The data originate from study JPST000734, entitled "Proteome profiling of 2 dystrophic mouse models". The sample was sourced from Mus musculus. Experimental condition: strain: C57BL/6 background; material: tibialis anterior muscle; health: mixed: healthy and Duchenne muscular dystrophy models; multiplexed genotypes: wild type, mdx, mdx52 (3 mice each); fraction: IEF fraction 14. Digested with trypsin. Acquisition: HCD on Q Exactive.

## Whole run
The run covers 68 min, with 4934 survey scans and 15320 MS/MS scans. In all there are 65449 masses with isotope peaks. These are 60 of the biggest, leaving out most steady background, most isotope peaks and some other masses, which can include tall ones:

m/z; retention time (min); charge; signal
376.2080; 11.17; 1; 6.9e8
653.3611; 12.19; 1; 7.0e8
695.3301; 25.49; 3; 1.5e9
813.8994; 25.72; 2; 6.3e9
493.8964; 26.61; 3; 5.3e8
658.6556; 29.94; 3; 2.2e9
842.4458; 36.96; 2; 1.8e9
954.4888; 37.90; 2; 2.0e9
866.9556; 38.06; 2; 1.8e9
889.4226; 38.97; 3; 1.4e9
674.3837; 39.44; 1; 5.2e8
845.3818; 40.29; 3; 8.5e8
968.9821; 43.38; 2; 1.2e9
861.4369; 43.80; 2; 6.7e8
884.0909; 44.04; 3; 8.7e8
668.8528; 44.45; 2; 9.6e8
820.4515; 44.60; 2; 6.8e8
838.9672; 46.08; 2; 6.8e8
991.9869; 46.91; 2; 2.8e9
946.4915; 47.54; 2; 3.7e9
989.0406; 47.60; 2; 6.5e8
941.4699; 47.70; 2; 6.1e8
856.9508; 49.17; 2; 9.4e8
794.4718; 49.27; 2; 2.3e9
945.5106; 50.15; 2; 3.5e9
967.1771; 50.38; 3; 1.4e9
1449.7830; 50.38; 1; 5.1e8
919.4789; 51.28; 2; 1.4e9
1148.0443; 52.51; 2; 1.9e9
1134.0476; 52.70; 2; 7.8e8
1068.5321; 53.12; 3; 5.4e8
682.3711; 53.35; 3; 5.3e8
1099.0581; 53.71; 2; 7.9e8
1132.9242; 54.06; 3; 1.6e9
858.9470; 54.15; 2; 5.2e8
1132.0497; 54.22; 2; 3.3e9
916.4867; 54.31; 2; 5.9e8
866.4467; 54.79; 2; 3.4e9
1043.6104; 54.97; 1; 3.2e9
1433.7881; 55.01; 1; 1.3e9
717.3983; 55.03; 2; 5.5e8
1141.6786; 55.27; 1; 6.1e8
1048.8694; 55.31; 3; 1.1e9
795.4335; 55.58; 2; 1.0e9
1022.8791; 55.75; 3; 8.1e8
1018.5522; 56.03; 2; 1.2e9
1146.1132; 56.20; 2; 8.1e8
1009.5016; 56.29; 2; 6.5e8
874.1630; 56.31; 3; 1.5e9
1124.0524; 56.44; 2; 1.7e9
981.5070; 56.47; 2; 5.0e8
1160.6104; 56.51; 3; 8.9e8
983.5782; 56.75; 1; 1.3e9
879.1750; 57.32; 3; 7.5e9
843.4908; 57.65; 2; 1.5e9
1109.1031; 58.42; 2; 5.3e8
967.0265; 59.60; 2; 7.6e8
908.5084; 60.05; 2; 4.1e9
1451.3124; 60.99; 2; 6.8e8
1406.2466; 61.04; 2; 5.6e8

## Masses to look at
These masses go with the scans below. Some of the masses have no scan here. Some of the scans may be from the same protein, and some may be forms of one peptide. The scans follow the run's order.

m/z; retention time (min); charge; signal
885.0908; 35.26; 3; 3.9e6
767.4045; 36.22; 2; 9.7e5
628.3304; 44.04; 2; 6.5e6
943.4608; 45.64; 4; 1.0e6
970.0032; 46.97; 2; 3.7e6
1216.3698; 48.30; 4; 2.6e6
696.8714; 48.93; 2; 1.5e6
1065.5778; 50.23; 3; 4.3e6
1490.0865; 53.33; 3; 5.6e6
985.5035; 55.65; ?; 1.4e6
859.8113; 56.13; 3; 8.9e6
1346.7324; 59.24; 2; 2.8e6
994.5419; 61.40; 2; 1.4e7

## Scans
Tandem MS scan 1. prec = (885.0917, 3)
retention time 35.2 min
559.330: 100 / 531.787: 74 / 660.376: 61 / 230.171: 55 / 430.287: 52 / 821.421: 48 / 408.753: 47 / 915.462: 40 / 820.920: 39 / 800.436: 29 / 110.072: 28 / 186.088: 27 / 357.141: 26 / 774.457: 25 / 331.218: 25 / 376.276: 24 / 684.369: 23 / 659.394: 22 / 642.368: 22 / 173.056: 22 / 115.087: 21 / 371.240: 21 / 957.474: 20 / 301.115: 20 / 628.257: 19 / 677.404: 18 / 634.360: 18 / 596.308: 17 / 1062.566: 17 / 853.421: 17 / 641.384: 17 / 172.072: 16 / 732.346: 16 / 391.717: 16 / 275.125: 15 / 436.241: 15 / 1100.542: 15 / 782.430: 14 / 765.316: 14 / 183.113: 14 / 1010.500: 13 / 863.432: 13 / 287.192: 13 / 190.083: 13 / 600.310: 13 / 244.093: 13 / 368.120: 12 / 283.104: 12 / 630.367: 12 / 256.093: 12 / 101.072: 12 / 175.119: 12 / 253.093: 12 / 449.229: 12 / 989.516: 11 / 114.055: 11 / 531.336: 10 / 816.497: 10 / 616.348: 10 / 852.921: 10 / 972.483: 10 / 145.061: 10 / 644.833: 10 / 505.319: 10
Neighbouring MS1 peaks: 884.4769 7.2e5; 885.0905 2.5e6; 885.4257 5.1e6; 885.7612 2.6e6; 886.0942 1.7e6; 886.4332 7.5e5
Matched peaks:
| m/z | ion |
|---|---|
| 628.257 | y5 |
| 765.316 | y6 +H |
| 331.218 | b1 +[TMT6plex]-T |
| 430.287 | b2 +V |
| 559.330 | b3 +E |
| 660.376 | b4 +T |
| 989.516 | b7 +R[Deamidated]DG |
| 642.368 | b4-H2O |
| 800.436 | b5-NH3 |
| 915.462 | b6-NH3 |
| 972.483 | b7-NH3 |
| 1100.542 | b8-NH3 |
| 600.310 | b9-NH3 2+ |
| 531.336 | a3 |
| 301.115 | internal-DGQ |
| 368.120 | internal-HDD |
| 101.072 | Imm-Q |
| 110.072 | Imm-H |
| 230.171 | tag ion |
Best hit: [TMT6plex]-TVETR[Deamidated]DGQVINETSQHHDDLE [40%]

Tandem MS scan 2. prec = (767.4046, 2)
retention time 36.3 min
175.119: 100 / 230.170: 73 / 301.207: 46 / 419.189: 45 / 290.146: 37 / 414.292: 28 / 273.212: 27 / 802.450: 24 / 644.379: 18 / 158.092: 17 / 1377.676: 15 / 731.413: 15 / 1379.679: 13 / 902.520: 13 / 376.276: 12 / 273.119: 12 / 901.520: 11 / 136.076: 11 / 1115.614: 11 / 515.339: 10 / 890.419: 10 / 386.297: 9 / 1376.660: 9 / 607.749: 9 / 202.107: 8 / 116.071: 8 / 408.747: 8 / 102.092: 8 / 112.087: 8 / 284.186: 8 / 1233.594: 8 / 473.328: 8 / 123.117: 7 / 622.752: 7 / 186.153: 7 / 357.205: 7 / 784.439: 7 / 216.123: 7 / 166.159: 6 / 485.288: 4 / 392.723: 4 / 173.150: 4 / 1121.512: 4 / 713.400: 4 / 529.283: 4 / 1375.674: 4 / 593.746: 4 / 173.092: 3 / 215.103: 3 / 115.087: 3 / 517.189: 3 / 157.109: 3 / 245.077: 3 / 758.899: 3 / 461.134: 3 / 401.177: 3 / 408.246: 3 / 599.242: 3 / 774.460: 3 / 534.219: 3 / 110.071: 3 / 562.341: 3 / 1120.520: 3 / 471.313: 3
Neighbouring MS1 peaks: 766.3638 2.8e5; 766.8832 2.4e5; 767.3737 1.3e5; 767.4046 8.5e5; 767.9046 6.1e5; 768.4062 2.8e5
Matched peaks:
| m/z | ion |
|---|---|
| 175.119 | y1 +R |
| 290.146 | y2 +D |
| 419.189 | y3 +E |
| 534.219 | y4 +D |
| 890.419 | y8 |
| 1120.520 | y10 +TE |
| 1233.594 | y11 +L |
| 301.207 | b1 +[TMT6plex]-A |
| 414.292 | b2 +L |
| 515.339 | b3 +T |
| 644.379 | b4 +E |
| 731.413 | b5 +S |
| 802.450 | b6 +A |
| 901.520 | b7 +V |
| 1115.614 | b9 +VD |
| 157.109 | y1-H2O |
| 158.092 | y1-NH3 |
| 273.119 | y2-NH3 |
| 401.177 | y3-H2O |
| 517.189 | y4-NH3 |
| 713.400 | b5-H2O |
| 784.439 | b6-H2O |
| 273.212 | a1 |
| 386.297 | a2 |
| 774.460 | a6 |
| 215.103 | internal-VD |
| 245.077 | internal-DE |
| 112.087 | Imm-R-NH3 |
| 230.170 | tag ion |
| 902.520 | b7 13C |
Best hit: [TMT6plex]-ALTESAVVDEDR [99%]

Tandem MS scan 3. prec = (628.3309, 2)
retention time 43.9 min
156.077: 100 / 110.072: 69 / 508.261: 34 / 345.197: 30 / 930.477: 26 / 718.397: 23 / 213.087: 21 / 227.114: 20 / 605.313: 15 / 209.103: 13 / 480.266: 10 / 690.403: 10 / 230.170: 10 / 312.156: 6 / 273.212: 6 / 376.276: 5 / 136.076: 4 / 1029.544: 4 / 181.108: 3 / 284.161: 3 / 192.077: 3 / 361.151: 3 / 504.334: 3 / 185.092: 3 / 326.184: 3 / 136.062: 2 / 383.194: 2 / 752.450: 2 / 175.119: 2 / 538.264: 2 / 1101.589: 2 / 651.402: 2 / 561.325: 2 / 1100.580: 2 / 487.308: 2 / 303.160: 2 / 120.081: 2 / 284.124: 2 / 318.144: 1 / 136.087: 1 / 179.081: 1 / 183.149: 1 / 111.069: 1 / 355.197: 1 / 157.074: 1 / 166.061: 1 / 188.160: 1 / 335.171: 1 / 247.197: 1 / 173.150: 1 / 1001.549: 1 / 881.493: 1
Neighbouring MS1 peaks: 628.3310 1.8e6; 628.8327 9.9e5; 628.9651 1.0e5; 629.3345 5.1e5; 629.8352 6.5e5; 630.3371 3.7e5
Matched peaks:
| m/z | ion |
|---|---|
| 156.077 | y1 +H |
| 227.114 | y2 +A |
| 326.184 | y3 +V |
| 538.264 | y5 +PD |
| 345.197 | b1 +[TMT6plex]-D |
| 508.261 | b2 +Y |
| 605.313 | b3 +P |
| 718.397 | b4 +L |
| 930.477 | b6 +PD |
| 1029.544 | b7 +V |
| 1100.580 | b8 +A |
| 209.103 | y2-H2O |
| 480.266 | a2 |
| 690.403 | a4 |
| 1001.549 | a7 |
| 185.092 | internal-PD-CO |
| 213.087 | internal-PD |
| 312.156 | internal-PDV |
| 383.194 | internal-PDVA |
| 110.072 | Imm-H |
| 136.076 | Imm-Y |
| 230.170 | tag ion |
| 1101.589 | b8 13C |
Best hit: [TMT6plex]-DYPLPDVAH [99%]

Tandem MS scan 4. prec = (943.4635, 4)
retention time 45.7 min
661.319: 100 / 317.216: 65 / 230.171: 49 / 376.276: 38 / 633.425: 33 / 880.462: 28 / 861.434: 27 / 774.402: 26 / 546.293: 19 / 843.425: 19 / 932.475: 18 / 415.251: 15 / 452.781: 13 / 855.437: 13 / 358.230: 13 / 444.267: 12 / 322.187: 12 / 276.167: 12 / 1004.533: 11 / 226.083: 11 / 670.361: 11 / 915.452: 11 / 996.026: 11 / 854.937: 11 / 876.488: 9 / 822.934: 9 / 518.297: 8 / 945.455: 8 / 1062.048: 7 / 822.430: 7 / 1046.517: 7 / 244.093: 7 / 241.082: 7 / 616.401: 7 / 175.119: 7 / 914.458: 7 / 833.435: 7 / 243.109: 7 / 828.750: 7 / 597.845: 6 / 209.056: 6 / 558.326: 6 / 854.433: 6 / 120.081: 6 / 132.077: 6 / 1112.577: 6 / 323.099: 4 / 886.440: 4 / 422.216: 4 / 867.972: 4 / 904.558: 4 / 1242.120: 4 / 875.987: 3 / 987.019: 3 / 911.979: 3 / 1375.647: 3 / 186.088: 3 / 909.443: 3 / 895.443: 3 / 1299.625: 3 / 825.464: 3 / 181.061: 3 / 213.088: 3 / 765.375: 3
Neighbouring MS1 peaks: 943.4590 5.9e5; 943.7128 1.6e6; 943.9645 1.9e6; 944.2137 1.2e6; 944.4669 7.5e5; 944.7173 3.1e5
Matched peaks:
| m/z | ion |
|---|---|
| 376.276 | y1 +K[TMT6plex] |
| 633.425 | y3 +TR |
| 317.216 | y3 2+ |
| 904.558 | y5 +RD |
| 452.781 | y5 2+ |
| 825.464 | y11 2+ |
| 875.987 | y12 2+ +T |
| 1004.533 | y14 2+ +QE |
| 1062.048 | y15 2+ +D |
| 1112.577 | y16 2+ +T |
| 358.230 | b1 +[TMT6plex]-Q |
| 415.251 | b2 +G |
| 546.293 | b3 +M |
| 661.319 | b4 +D |
| 774.402 | b5 +L |
| 861.434 | b6 +S |
| 932.475 | b7 +A |
| 1046.517 | b8 +N |
| 616.401 | y3-NH3 |
| 444.267 | y5-NH3 2+ |
| 558.326 | y7-NH3 2+ |
| 996.026 | y14-NH3 2+ |
| 843.425 | b6-H2O |
| 914.458 | b7-H2O |
| 915.452 | b7-NH3 |
| 518.297 | a3 |
| 833.435 | a6 |
| 186.088 | internal-AN |
| 243.109 | internal-NQ |
| 244.093 | internal-QD |
| 120.081 | Imm-F |
| 230.171 | tag ion |
Best hit: [TMT6plex]-QGMDLSANQDEETDQETFQLEIDRDTRK[TMT6plex] [99%]

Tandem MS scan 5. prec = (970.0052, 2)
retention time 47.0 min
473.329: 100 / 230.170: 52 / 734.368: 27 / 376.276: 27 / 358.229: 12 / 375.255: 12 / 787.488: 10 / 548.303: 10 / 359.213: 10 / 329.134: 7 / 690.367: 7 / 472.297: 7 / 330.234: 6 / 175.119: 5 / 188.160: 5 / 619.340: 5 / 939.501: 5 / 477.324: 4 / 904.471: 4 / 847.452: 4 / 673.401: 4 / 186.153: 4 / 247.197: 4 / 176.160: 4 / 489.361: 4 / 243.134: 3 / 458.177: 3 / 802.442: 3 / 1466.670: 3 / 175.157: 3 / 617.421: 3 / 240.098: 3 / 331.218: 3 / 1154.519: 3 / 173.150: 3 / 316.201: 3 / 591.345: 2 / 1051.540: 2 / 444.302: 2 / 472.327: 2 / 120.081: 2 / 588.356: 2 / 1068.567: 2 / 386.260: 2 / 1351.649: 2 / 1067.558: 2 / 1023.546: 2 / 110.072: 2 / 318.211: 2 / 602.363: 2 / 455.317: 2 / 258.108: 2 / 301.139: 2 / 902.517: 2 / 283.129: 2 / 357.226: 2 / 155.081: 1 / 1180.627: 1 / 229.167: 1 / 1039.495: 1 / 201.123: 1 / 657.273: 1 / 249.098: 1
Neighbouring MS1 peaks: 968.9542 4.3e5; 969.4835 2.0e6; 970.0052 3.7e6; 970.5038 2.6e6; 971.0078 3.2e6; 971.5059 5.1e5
Matched peaks:
| m/z | ion |
|---|---|
| 376.276 | y1 +K[TMT6plex] |
| 473.329 | y2 +P |
| 588.356 | y3 +D |
| 358.229 | b1 +[TMT6plex]-Q |
| 548.303 | b2 +W[Trp->Kynurenin] |
| 619.340 | b3 +A |
| 734.368 | b4 +D |
| 847.452 | b5 +I |
| 904.471 | b6 +G |
| 1051.540 | b7 +F |
| 1351.649 | b10 +QGD |
| 1466.670 | b11 +D |
| 455.317 | y2-H2O |
| 330.234 | a1 |
| 591.345 | a3 |
| 1023.546 | a7 |
| 120.081 | Imm-F |
| 230.170 | tag ion |
Best hit: [TMT6plex]-QW[Trp->Kynurenin]ADIGFQGDDPK[TMT6plex] [90%]

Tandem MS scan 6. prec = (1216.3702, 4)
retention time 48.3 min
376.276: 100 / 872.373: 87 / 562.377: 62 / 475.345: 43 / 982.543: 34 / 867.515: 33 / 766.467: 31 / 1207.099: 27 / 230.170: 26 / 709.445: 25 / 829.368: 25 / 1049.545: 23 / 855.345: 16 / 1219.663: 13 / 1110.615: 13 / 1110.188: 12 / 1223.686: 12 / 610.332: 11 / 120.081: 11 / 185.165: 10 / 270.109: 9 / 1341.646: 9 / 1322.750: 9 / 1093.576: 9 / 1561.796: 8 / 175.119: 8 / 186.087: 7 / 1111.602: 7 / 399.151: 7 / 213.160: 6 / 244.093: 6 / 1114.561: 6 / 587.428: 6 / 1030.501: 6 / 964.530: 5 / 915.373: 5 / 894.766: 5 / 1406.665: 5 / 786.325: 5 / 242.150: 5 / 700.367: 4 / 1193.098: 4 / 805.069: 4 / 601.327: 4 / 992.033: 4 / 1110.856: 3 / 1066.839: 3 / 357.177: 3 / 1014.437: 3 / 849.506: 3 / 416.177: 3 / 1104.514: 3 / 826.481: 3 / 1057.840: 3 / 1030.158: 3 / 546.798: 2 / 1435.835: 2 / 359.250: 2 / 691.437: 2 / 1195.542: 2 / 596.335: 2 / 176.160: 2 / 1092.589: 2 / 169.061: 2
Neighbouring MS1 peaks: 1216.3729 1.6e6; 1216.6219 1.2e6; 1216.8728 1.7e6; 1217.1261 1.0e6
Matched peaks:
| m/z | ion |
|---|---|
| 376.276 | y1 +K[TMT6plex] |
| 475.345 | y2 +V |
| 562.377 | y3 +S |
| 709.445 | y4 +F |
| 766.467 | y5 +G |
| 867.515 | y6 +T |
| 982.543 | y7 +D |
| 1223.686 | y9 +IQ |
| 1322.750 | y10 +V |
| 1435.835 | y11 +I |
| 587.428 | b1 +[TMT6plex]-K[TMT6plex] |
| 1219.663 | b7 |
| 610.332 | b7 2+ |
| 992.033 | b14 2+ |
| 1049.545 | b15 2+ +D |
| 1207.099 | b18 2+ +EGE |
| 805.069 | b18 3+ |
| 1341.646 | b21 2+ +PGD |
| 894.766 | b21 3+ |
| 1066.839 | b26 3+ |
| 359.250 | y1-NH3 |
| 691.437 | y4-H2O |
| 849.506 | y6-H2O |
| 964.530 | y7-H2O |
| 1092.589 | y8-H2O |
| 1093.576 | y8-NH3 |
| 546.798 | y8-H2O 2+ |
| 601.327 | b7-H2O 2+ |
| 185.165 | internal-VI-CO |
| 186.087 | internal-GQ |
| 213.160 | internal-VI |
| 242.150 | internal-IQ |
| 244.093 | internal-EN |
| 270.109 | internal-PGD |
| 357.177 | internal-QEV |
| 399.151 | internal-EPGD |
| 416.177 | internal-TGQE |
| 120.081 | Imm-F |
| 230.170 | tag ion |
Best hit: [TMT6plex]-K[TMT6plex]EEGTSEPPRENGLDEGEPGDETTGQEVIVIQDTGFSVK[TMT6plex] via the M+1 peak [90%]

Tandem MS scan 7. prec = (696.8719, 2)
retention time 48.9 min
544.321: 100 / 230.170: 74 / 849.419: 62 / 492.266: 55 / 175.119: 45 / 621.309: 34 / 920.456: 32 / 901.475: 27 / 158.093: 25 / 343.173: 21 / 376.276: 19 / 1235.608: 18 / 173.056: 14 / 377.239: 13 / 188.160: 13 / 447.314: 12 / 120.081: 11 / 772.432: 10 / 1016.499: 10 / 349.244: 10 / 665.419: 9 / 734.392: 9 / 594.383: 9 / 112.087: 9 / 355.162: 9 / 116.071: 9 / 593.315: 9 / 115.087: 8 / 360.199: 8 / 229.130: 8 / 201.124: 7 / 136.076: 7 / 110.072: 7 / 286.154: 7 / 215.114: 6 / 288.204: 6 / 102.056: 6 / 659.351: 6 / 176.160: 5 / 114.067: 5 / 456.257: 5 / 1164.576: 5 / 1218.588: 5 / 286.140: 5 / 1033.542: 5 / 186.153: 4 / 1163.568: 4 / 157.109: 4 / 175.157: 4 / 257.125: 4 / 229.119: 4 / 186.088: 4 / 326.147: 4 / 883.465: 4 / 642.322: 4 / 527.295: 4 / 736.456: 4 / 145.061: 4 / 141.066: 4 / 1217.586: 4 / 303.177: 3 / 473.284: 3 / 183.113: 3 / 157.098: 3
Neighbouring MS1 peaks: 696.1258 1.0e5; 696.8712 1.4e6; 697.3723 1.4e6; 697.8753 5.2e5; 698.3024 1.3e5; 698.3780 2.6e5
Matched peaks:
| m/z | ion |
|---|---|
| 175.119 | y1 +R |
| 303.177 | y3 +GA |
| 360.199 | y4 +G |
| 473.284 | y5 +I |
| 544.321 | y6 +A |
| 659.351 | y7 +D |
| 772.432 | y8 +I |
| 901.475 | y9 +E |
| 1016.499 | y10 +D |
| 377.239 | b1 +[TMT6plex]-F |
| 492.266 | b2 +D |
| 621.309 | b3 +E |
| 734.392 | b4 +I |
| 849.419 | b5 +D |
| 920.456 | b6 +A |
| 1033.542 | b7 +I |
| 157.109 | y1-H2O |
| 158.093 | y1-NH3 |
| 229.130 | y2-NH3 |
| 286.154 | y3-NH3 |
| 343.173 | y4-NH3 |
| 456.257 | y5-NH3 |
| 527.295 | y6-NH3 |
| 642.322 | y7-NH3 |
| 883.465 | y9-H2O |
| 349.244 | a1 |
| 593.315 | a3 |
| 186.088 | internal-GGA |
| 201.124 | internal-ID-CO |
| 229.119 | internal-ID |
| 102.056 | Imm-E |
| 112.087 | Imm-R-NH3 |
| 120.081 | Imm-F |
| 230.170 | tag ion |
Best hit: [TMT6plex]-FDEIDAIGGAR [99%]

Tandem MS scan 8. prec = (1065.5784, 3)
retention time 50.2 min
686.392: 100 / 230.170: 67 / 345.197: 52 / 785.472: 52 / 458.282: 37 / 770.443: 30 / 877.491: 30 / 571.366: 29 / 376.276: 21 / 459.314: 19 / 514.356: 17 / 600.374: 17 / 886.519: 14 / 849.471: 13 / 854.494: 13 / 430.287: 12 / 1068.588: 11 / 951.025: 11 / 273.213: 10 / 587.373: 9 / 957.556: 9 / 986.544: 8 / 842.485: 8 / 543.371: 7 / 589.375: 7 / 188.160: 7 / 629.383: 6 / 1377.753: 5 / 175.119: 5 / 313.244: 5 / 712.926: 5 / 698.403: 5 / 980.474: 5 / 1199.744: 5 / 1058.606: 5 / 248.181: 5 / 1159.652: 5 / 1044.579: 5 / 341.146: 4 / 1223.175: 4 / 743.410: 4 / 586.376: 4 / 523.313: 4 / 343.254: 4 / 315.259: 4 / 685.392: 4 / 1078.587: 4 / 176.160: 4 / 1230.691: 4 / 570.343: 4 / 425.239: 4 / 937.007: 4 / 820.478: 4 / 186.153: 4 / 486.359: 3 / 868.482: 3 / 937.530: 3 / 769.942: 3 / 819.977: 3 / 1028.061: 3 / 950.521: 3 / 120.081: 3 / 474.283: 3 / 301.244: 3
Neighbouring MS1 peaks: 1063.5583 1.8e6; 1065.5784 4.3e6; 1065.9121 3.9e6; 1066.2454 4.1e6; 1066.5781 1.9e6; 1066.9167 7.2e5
Matched peaks:
| m/z | ion |
|---|---|
| 376.276 | y1 +K[TMT6plex] |
| 523.313 | y2 +M[Oxidation] |
| 849.471 | y5 +PTQ |
| 425.239 | y5 2+ |
| 950.521 | y6 +T |
| 345.197 | b1 +[TMT6plex]-D |
| 458.282 | b2 +L |
| 571.366 | b3 +L |
| 686.392 | b4 +N[Deamidated] |
| 743.410 | b5 +G |
| 842.485 | b6 +V |
| 1199.744 | b7 +K[TMT6plex] |
| 600.374 | b7 2+ |
| 712.926 | b9 2+ +PQ |
| 770.443 | b10 2+ +D |
| 819.977 | b11 2+ +V |
| 877.491 | b12 2+ +D |
| 951.025 | b13 2+ +F |
| 986.544 | b14 2+ +A |
| 459.314 | y2-CH4SO |
| 587.373 | y3-CH4SO |
| 785.472 | y5-CH4SO |
| 886.519 | y6-CH4SO |
| 957.556 | y7-CH4SO |
| 1058.606 | y8-CH4SO |
| 1159.652 | y9-CH4SO |
| 1230.691 | y10-CH4SO |
| 1377.753 | y11-CH4SO |
| 868.482 | b12-H2O 2+ |
| 1028.061 | b15-H2O 2+ |
| 1078.587 | b16-H2O 2+ |
| 430.287 | a2 |
| 543.371 | a3 |
| 341.146 | internal-PQD |
| 514.356 | internal-GVK[TMT6plex] |
| 629.383 | internal-N[Deamidated]GVK[TMT6plex] |
| 698.403 | internal-K[TMT6plex]PQD |
| 120.081 | Imm-F |
| 230.170 | tag ion |
| 820.478 | b11 2+ 13C |
Best hit: [TMT6plex]-DLLN[Deamidated]GVK[TMT6plex]PQDVDFATTATPTQM[Oxidation]K[TMT6plex] [99%]

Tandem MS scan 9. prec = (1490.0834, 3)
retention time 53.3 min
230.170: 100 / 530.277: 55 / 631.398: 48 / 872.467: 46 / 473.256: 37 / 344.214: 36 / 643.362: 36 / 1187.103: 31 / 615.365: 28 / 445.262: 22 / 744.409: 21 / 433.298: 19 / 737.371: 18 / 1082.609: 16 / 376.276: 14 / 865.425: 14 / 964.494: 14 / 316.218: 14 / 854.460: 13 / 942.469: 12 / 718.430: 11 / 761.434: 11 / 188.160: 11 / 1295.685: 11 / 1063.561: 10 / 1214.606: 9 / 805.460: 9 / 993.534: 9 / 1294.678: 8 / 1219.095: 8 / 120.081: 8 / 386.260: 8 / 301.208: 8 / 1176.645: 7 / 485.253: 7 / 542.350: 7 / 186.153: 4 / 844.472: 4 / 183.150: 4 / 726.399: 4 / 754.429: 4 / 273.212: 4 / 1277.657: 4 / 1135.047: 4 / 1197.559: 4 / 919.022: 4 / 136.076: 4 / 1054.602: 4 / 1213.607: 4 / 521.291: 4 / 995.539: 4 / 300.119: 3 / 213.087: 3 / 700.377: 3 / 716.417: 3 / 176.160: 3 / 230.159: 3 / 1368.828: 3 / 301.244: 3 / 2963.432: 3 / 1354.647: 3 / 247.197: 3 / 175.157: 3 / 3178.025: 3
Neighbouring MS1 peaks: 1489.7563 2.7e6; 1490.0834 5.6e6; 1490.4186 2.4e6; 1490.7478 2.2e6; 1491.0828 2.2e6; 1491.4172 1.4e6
Matched peaks:
| m/z | ion |
|---|---|
| 376.276 | y1 +K[TMT6plex] |
| 433.298 | y2 +G |
| 631.398 | y4 +PT |
| 718.430 | y5 +S |
| 805.460 | y6 +S |
| 1213.607 | y9 +FTC[Carbamidomethyl] |
| 344.214 | b1 +[TMT6plex]-N |
| 473.256 | b2 +E |
| 530.277 | b3 +G |
| 643.362 | b4 +I |
| 744.409 | b5 +T |
| 872.467 | b6 +Q |
| 1082.609 | b8 +PL |
| 1294.678 | b10 +PD |
| 726.399 | b5-H2O |
| 854.460 | b6-H2O |
| 1277.657 | b10-NH3 |
| 316.218 | a1 |
| 445.262 | a2 |
| 615.365 | a4 |
| 716.417 | a5 |
| 844.472 | a6 |
| 213.087 | internal-PD |
| 300.119 | internal-PDS |
| 542.350 | internal-SPK[TMT6plex] |
| 754.429 | internal-PDSPK[TMT6plex] |
| 120.081 | Imm-F |
| 230.170 | tag ion |
| 1214.606 | y9 13C |
| 1295.685 | b10 13C |
Best hit: [TMT6plex]-NEGITQPLPDSPK[TMT6plex]PM[Oxidation]GTDQAIDALSSDFTC[Carbamidomethyl]SSPTGK[TMT6plex] via the M+2 peak [70%]; else [TMT6plex]-NEGITQPLPDSP[Oxidation]K[TMT6plex]PMGTDQAIDALSSDFTC[Carbamidomethyl]SSPTGK[TMT6plex] via the M+2 peak [5%]; else [TMT6plex]-NEGITQPLPDSPK[TMT6plex]P[Oxidation]MGTDQAIDALSSDFTC[Carbamidomethyl]SSPTGK[TMT6plex] via the M+2 peak [5%]
The doubt is over which residue is modified.

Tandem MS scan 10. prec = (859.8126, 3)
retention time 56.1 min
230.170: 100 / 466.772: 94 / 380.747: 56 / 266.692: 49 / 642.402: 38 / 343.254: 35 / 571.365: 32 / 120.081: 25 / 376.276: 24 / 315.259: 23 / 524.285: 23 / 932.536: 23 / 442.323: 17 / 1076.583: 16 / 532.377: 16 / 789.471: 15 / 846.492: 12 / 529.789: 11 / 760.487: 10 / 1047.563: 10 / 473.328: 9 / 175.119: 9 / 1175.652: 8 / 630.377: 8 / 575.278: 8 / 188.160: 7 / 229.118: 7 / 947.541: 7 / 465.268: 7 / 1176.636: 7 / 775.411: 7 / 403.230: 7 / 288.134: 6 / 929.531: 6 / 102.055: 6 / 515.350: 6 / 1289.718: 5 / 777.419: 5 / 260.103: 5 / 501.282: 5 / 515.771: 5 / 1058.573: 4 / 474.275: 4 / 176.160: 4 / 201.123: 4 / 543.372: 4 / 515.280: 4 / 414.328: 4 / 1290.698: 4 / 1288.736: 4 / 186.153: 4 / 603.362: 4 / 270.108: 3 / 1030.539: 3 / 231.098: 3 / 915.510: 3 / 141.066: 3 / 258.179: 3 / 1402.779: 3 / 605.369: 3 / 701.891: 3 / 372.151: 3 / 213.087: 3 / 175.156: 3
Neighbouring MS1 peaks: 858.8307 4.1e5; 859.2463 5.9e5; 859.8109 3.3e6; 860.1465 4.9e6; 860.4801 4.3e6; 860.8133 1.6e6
Matched peaks:
| m/z | ion |
|---|---|
| 376.276 | y1 +K[TMT6plex] |
| 532.377 | y2 +R |
| 266.692 | y2 2+ |
| 760.487 | y4 +ID |
| 380.747 | y4 2+ |
| 932.536 | y6 +GD |
| 466.772 | y6 2+ |
| 1047.563 | y7 +N[Deamidated] |
| 524.285 | y7 2+ |
| 1402.779 | y10 +LLE |
| 701.891 | y10 2+ |
| 343.254 | b1 +[TMT6plex]-I |
| 442.323 | b2 +V |
| 571.365 | b3 +E |
| 642.402 | b4 +A |
| 789.471 | b5 +F |
| 846.492 | b6 +G |
| 947.541 | b7 +T |
| 1076.583 | b8 +E |
| 1175.652 | b9 +V |
| 1288.736 | b10 +L |
| 515.350 | y2-NH3 |
| 258.179 | y2-NH3 2+ |
| 630.377 | y3-NH3 |
| 915.510 | y6-NH3 |
| 1030.539 | y7-NH3 |
| 515.280 | y7-H2O 2+ |
| 515.771 | y7-NH3 2+ |
| 929.531 | b7-H2O |
| 1058.573 | b8-H2O |
| 315.259 | a1 |
| 414.328 | a2 |
| 543.372 | a3 |
| 201.123 | internal-VE-CO |
| 213.087 | internal-TE-H2O |
| 229.118 | internal-VE |
| 231.098 | internal-TE |
| 102.055 | Imm-E |
| 120.081 | Imm-F |
| 230.170 | tag ion |
Best hit: [TMT6plex]-IVEAFGTEVLLEN[Deamidated]GDIDRK[TMT6plex] [99%]

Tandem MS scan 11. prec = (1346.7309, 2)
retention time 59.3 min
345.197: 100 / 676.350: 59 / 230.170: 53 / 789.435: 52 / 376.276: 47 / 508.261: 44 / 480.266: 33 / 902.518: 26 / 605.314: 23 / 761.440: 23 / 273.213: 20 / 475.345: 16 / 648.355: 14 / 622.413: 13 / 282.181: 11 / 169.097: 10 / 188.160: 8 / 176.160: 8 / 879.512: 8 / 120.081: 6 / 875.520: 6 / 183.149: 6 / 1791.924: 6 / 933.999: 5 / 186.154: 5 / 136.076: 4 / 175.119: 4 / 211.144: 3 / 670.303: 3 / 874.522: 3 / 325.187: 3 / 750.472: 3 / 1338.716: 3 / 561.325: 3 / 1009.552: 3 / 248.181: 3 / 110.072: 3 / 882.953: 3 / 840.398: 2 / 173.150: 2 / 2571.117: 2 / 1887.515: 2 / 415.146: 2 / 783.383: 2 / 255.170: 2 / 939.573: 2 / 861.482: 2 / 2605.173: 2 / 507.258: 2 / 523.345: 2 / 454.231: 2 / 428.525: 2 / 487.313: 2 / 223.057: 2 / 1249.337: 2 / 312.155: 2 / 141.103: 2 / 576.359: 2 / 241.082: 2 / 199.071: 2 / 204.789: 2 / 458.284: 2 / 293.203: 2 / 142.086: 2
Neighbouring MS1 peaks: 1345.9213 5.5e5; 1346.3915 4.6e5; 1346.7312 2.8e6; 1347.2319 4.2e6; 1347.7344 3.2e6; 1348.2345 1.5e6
Matched peaks:
| m/z | ion |
|---|---|
| 376.276 | y1 +K[TMT6plex] |
| 475.345 | y2 +V |
| 622.413 | y3 +F |
| 750.472 | y4 +Q |
| 879.512 | y5 +E |
| 345.197 | b1 +[TMT6plex]-D |
| 508.261 | b2 +Y |
| 605.314 | b3 +P |
| 676.350 | b4 +A |
| 789.435 | b5 +L |
| 902.518 | b6 +L |
| 1338.716 | b10-NH3 |
| 480.266 | a2 |
| 648.355 | a4 |
| 761.440 | a5 |
| 874.522 | a6 |
| 141.103 | internal-PA-CO |
| 169.097 | internal-PA |
| 183.149 | internal-LP-CO |
| 211.144 | internal-LP |
| 282.181 | internal-PAL |
| 325.187 | internal-PLN |
| 454.231 | internal-PLNE |
| 670.303 | internal-PLNESE |
| 120.081 | Imm-F |
| 136.076 | Imm-Y |
| 230.170 | tag ion |
Best hit: [TMT6plex]-DYPALLPLNESELEEQFVK[TMT6plex] [99%]

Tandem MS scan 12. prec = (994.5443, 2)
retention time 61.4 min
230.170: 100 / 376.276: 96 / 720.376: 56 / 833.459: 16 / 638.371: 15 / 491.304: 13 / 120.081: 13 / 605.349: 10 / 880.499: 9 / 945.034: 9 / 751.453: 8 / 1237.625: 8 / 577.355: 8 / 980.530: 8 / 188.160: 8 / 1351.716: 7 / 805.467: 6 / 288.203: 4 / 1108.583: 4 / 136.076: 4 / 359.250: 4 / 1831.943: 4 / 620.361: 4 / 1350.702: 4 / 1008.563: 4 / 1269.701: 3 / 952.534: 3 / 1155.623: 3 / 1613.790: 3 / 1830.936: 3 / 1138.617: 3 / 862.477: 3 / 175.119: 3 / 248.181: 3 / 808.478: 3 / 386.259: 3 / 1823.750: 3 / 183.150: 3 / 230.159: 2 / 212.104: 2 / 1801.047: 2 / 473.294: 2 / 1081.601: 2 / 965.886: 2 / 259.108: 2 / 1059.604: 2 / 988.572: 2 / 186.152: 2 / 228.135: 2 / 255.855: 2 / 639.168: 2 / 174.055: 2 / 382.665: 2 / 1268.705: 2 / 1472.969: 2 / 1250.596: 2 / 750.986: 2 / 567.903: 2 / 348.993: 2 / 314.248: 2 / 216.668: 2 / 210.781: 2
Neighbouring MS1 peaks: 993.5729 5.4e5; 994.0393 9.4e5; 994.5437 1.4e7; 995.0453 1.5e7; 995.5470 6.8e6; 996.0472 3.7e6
Matched peaks:
| m/z | ion |
|---|---|
| 376.276 | y1 +K[TMT6plex] |
| 491.304 | y2 +D |
| 638.371 | y3 +F |
| 751.453 | y4 +I |
| 880.499 | y5 +E |
| 1008.563 | y6 +Q |
| 1155.623 | y7 +F |
| 1268.705 | y8 +I |
| 605.349 | b2 +[TMT6plex]-FK[Succinyl] |
| 720.376 | b3 +D |
| 833.459 | b4 +I |
| 980.530 | b5 +F |
| 1108.583 | b6 +Q |
| 1237.625 | b7 +E |
| 1350.702 | b8 +I |
| 359.250 | y1-NH3 |
| 473.294 | y2-H2O |
| 620.361 | y3-H2O |
| 577.355 | a2 |
| 805.467 | a4 |
| 952.534 | a5 |
| 120.081 | Imm-F |
| 230.170 | tag ion |
Best hit: [TMT6plex]-FK[Succinyl]DIFQEIFDK[TMT6plex] [90%]

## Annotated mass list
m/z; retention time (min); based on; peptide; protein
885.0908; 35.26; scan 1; [TMT6plex]-TVETR[Deamidated]DGQVINETSQHHDDLE (only a guess); Vim, if the peptide is right
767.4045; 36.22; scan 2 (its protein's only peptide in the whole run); [TMT6plex]-ALTESAVVDEDR; Serac1 (rests on one peptide)
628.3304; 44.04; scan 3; [TMT6plex]-DYPLPDVAH; Cox4i1
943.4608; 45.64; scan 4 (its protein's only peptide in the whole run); [TMT6plex]-QGMDLSANQDEETDQETFQLEIDRDTRK[TMT6plex]; Fscn1 (rests on one peptide)
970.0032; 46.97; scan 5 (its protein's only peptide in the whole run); [TMT6plex]-QW[Trp->Kynurenin]ADIGFQGDDPK[TMT6plex]; Elmod2 (rests on one peptide)
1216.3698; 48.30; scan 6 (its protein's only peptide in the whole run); [TMT6plex]-K[TMT6plex]EEGTSEPPRENGLDEGEPGDETTGQEVIVIQDTGFSVK[TMT6plex] via the M+1 peak; Cluh (rests on one peptide)
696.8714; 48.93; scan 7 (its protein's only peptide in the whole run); [TMT6plex]-FDEIDAIGGAR; Psmc2 (rests on one peptide)
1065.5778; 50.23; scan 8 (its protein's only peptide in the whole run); [TMT6plex]-DLLN[Deamidated]GVK[TMT6plex]PQDVDFATTATPTQM[Oxidation]K[TMT6plex]; Trnt1 (rests on one peptide)
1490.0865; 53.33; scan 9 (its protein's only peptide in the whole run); [TMT6plex]-NEGITQPLPDSPK[TMT6plex]PM[Oxidation]GTDQAIDALSSDFTC[Carbamidomethyl]SSPTGK[TMT6plex] via the M+2 peak (site uncertain); Cast (rests on one peptide)
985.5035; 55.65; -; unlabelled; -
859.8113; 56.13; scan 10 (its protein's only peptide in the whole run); [TMT6plex]-IVEAFGTEVLLEN[Deamidated]GDIDRK[TMT6plex]; Dcakd (rests on one peptide)
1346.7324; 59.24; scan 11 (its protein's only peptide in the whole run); [TMT6plex]-DYPALLPLNESELEEQFVK[TMT6plex]; Mtrfr (rests on one peptide)
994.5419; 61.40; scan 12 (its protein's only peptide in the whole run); [TMT6plex]-FK[Succinyl]DIFQEIFDK[TMT6plex]; Idh2 (rests on one peptide)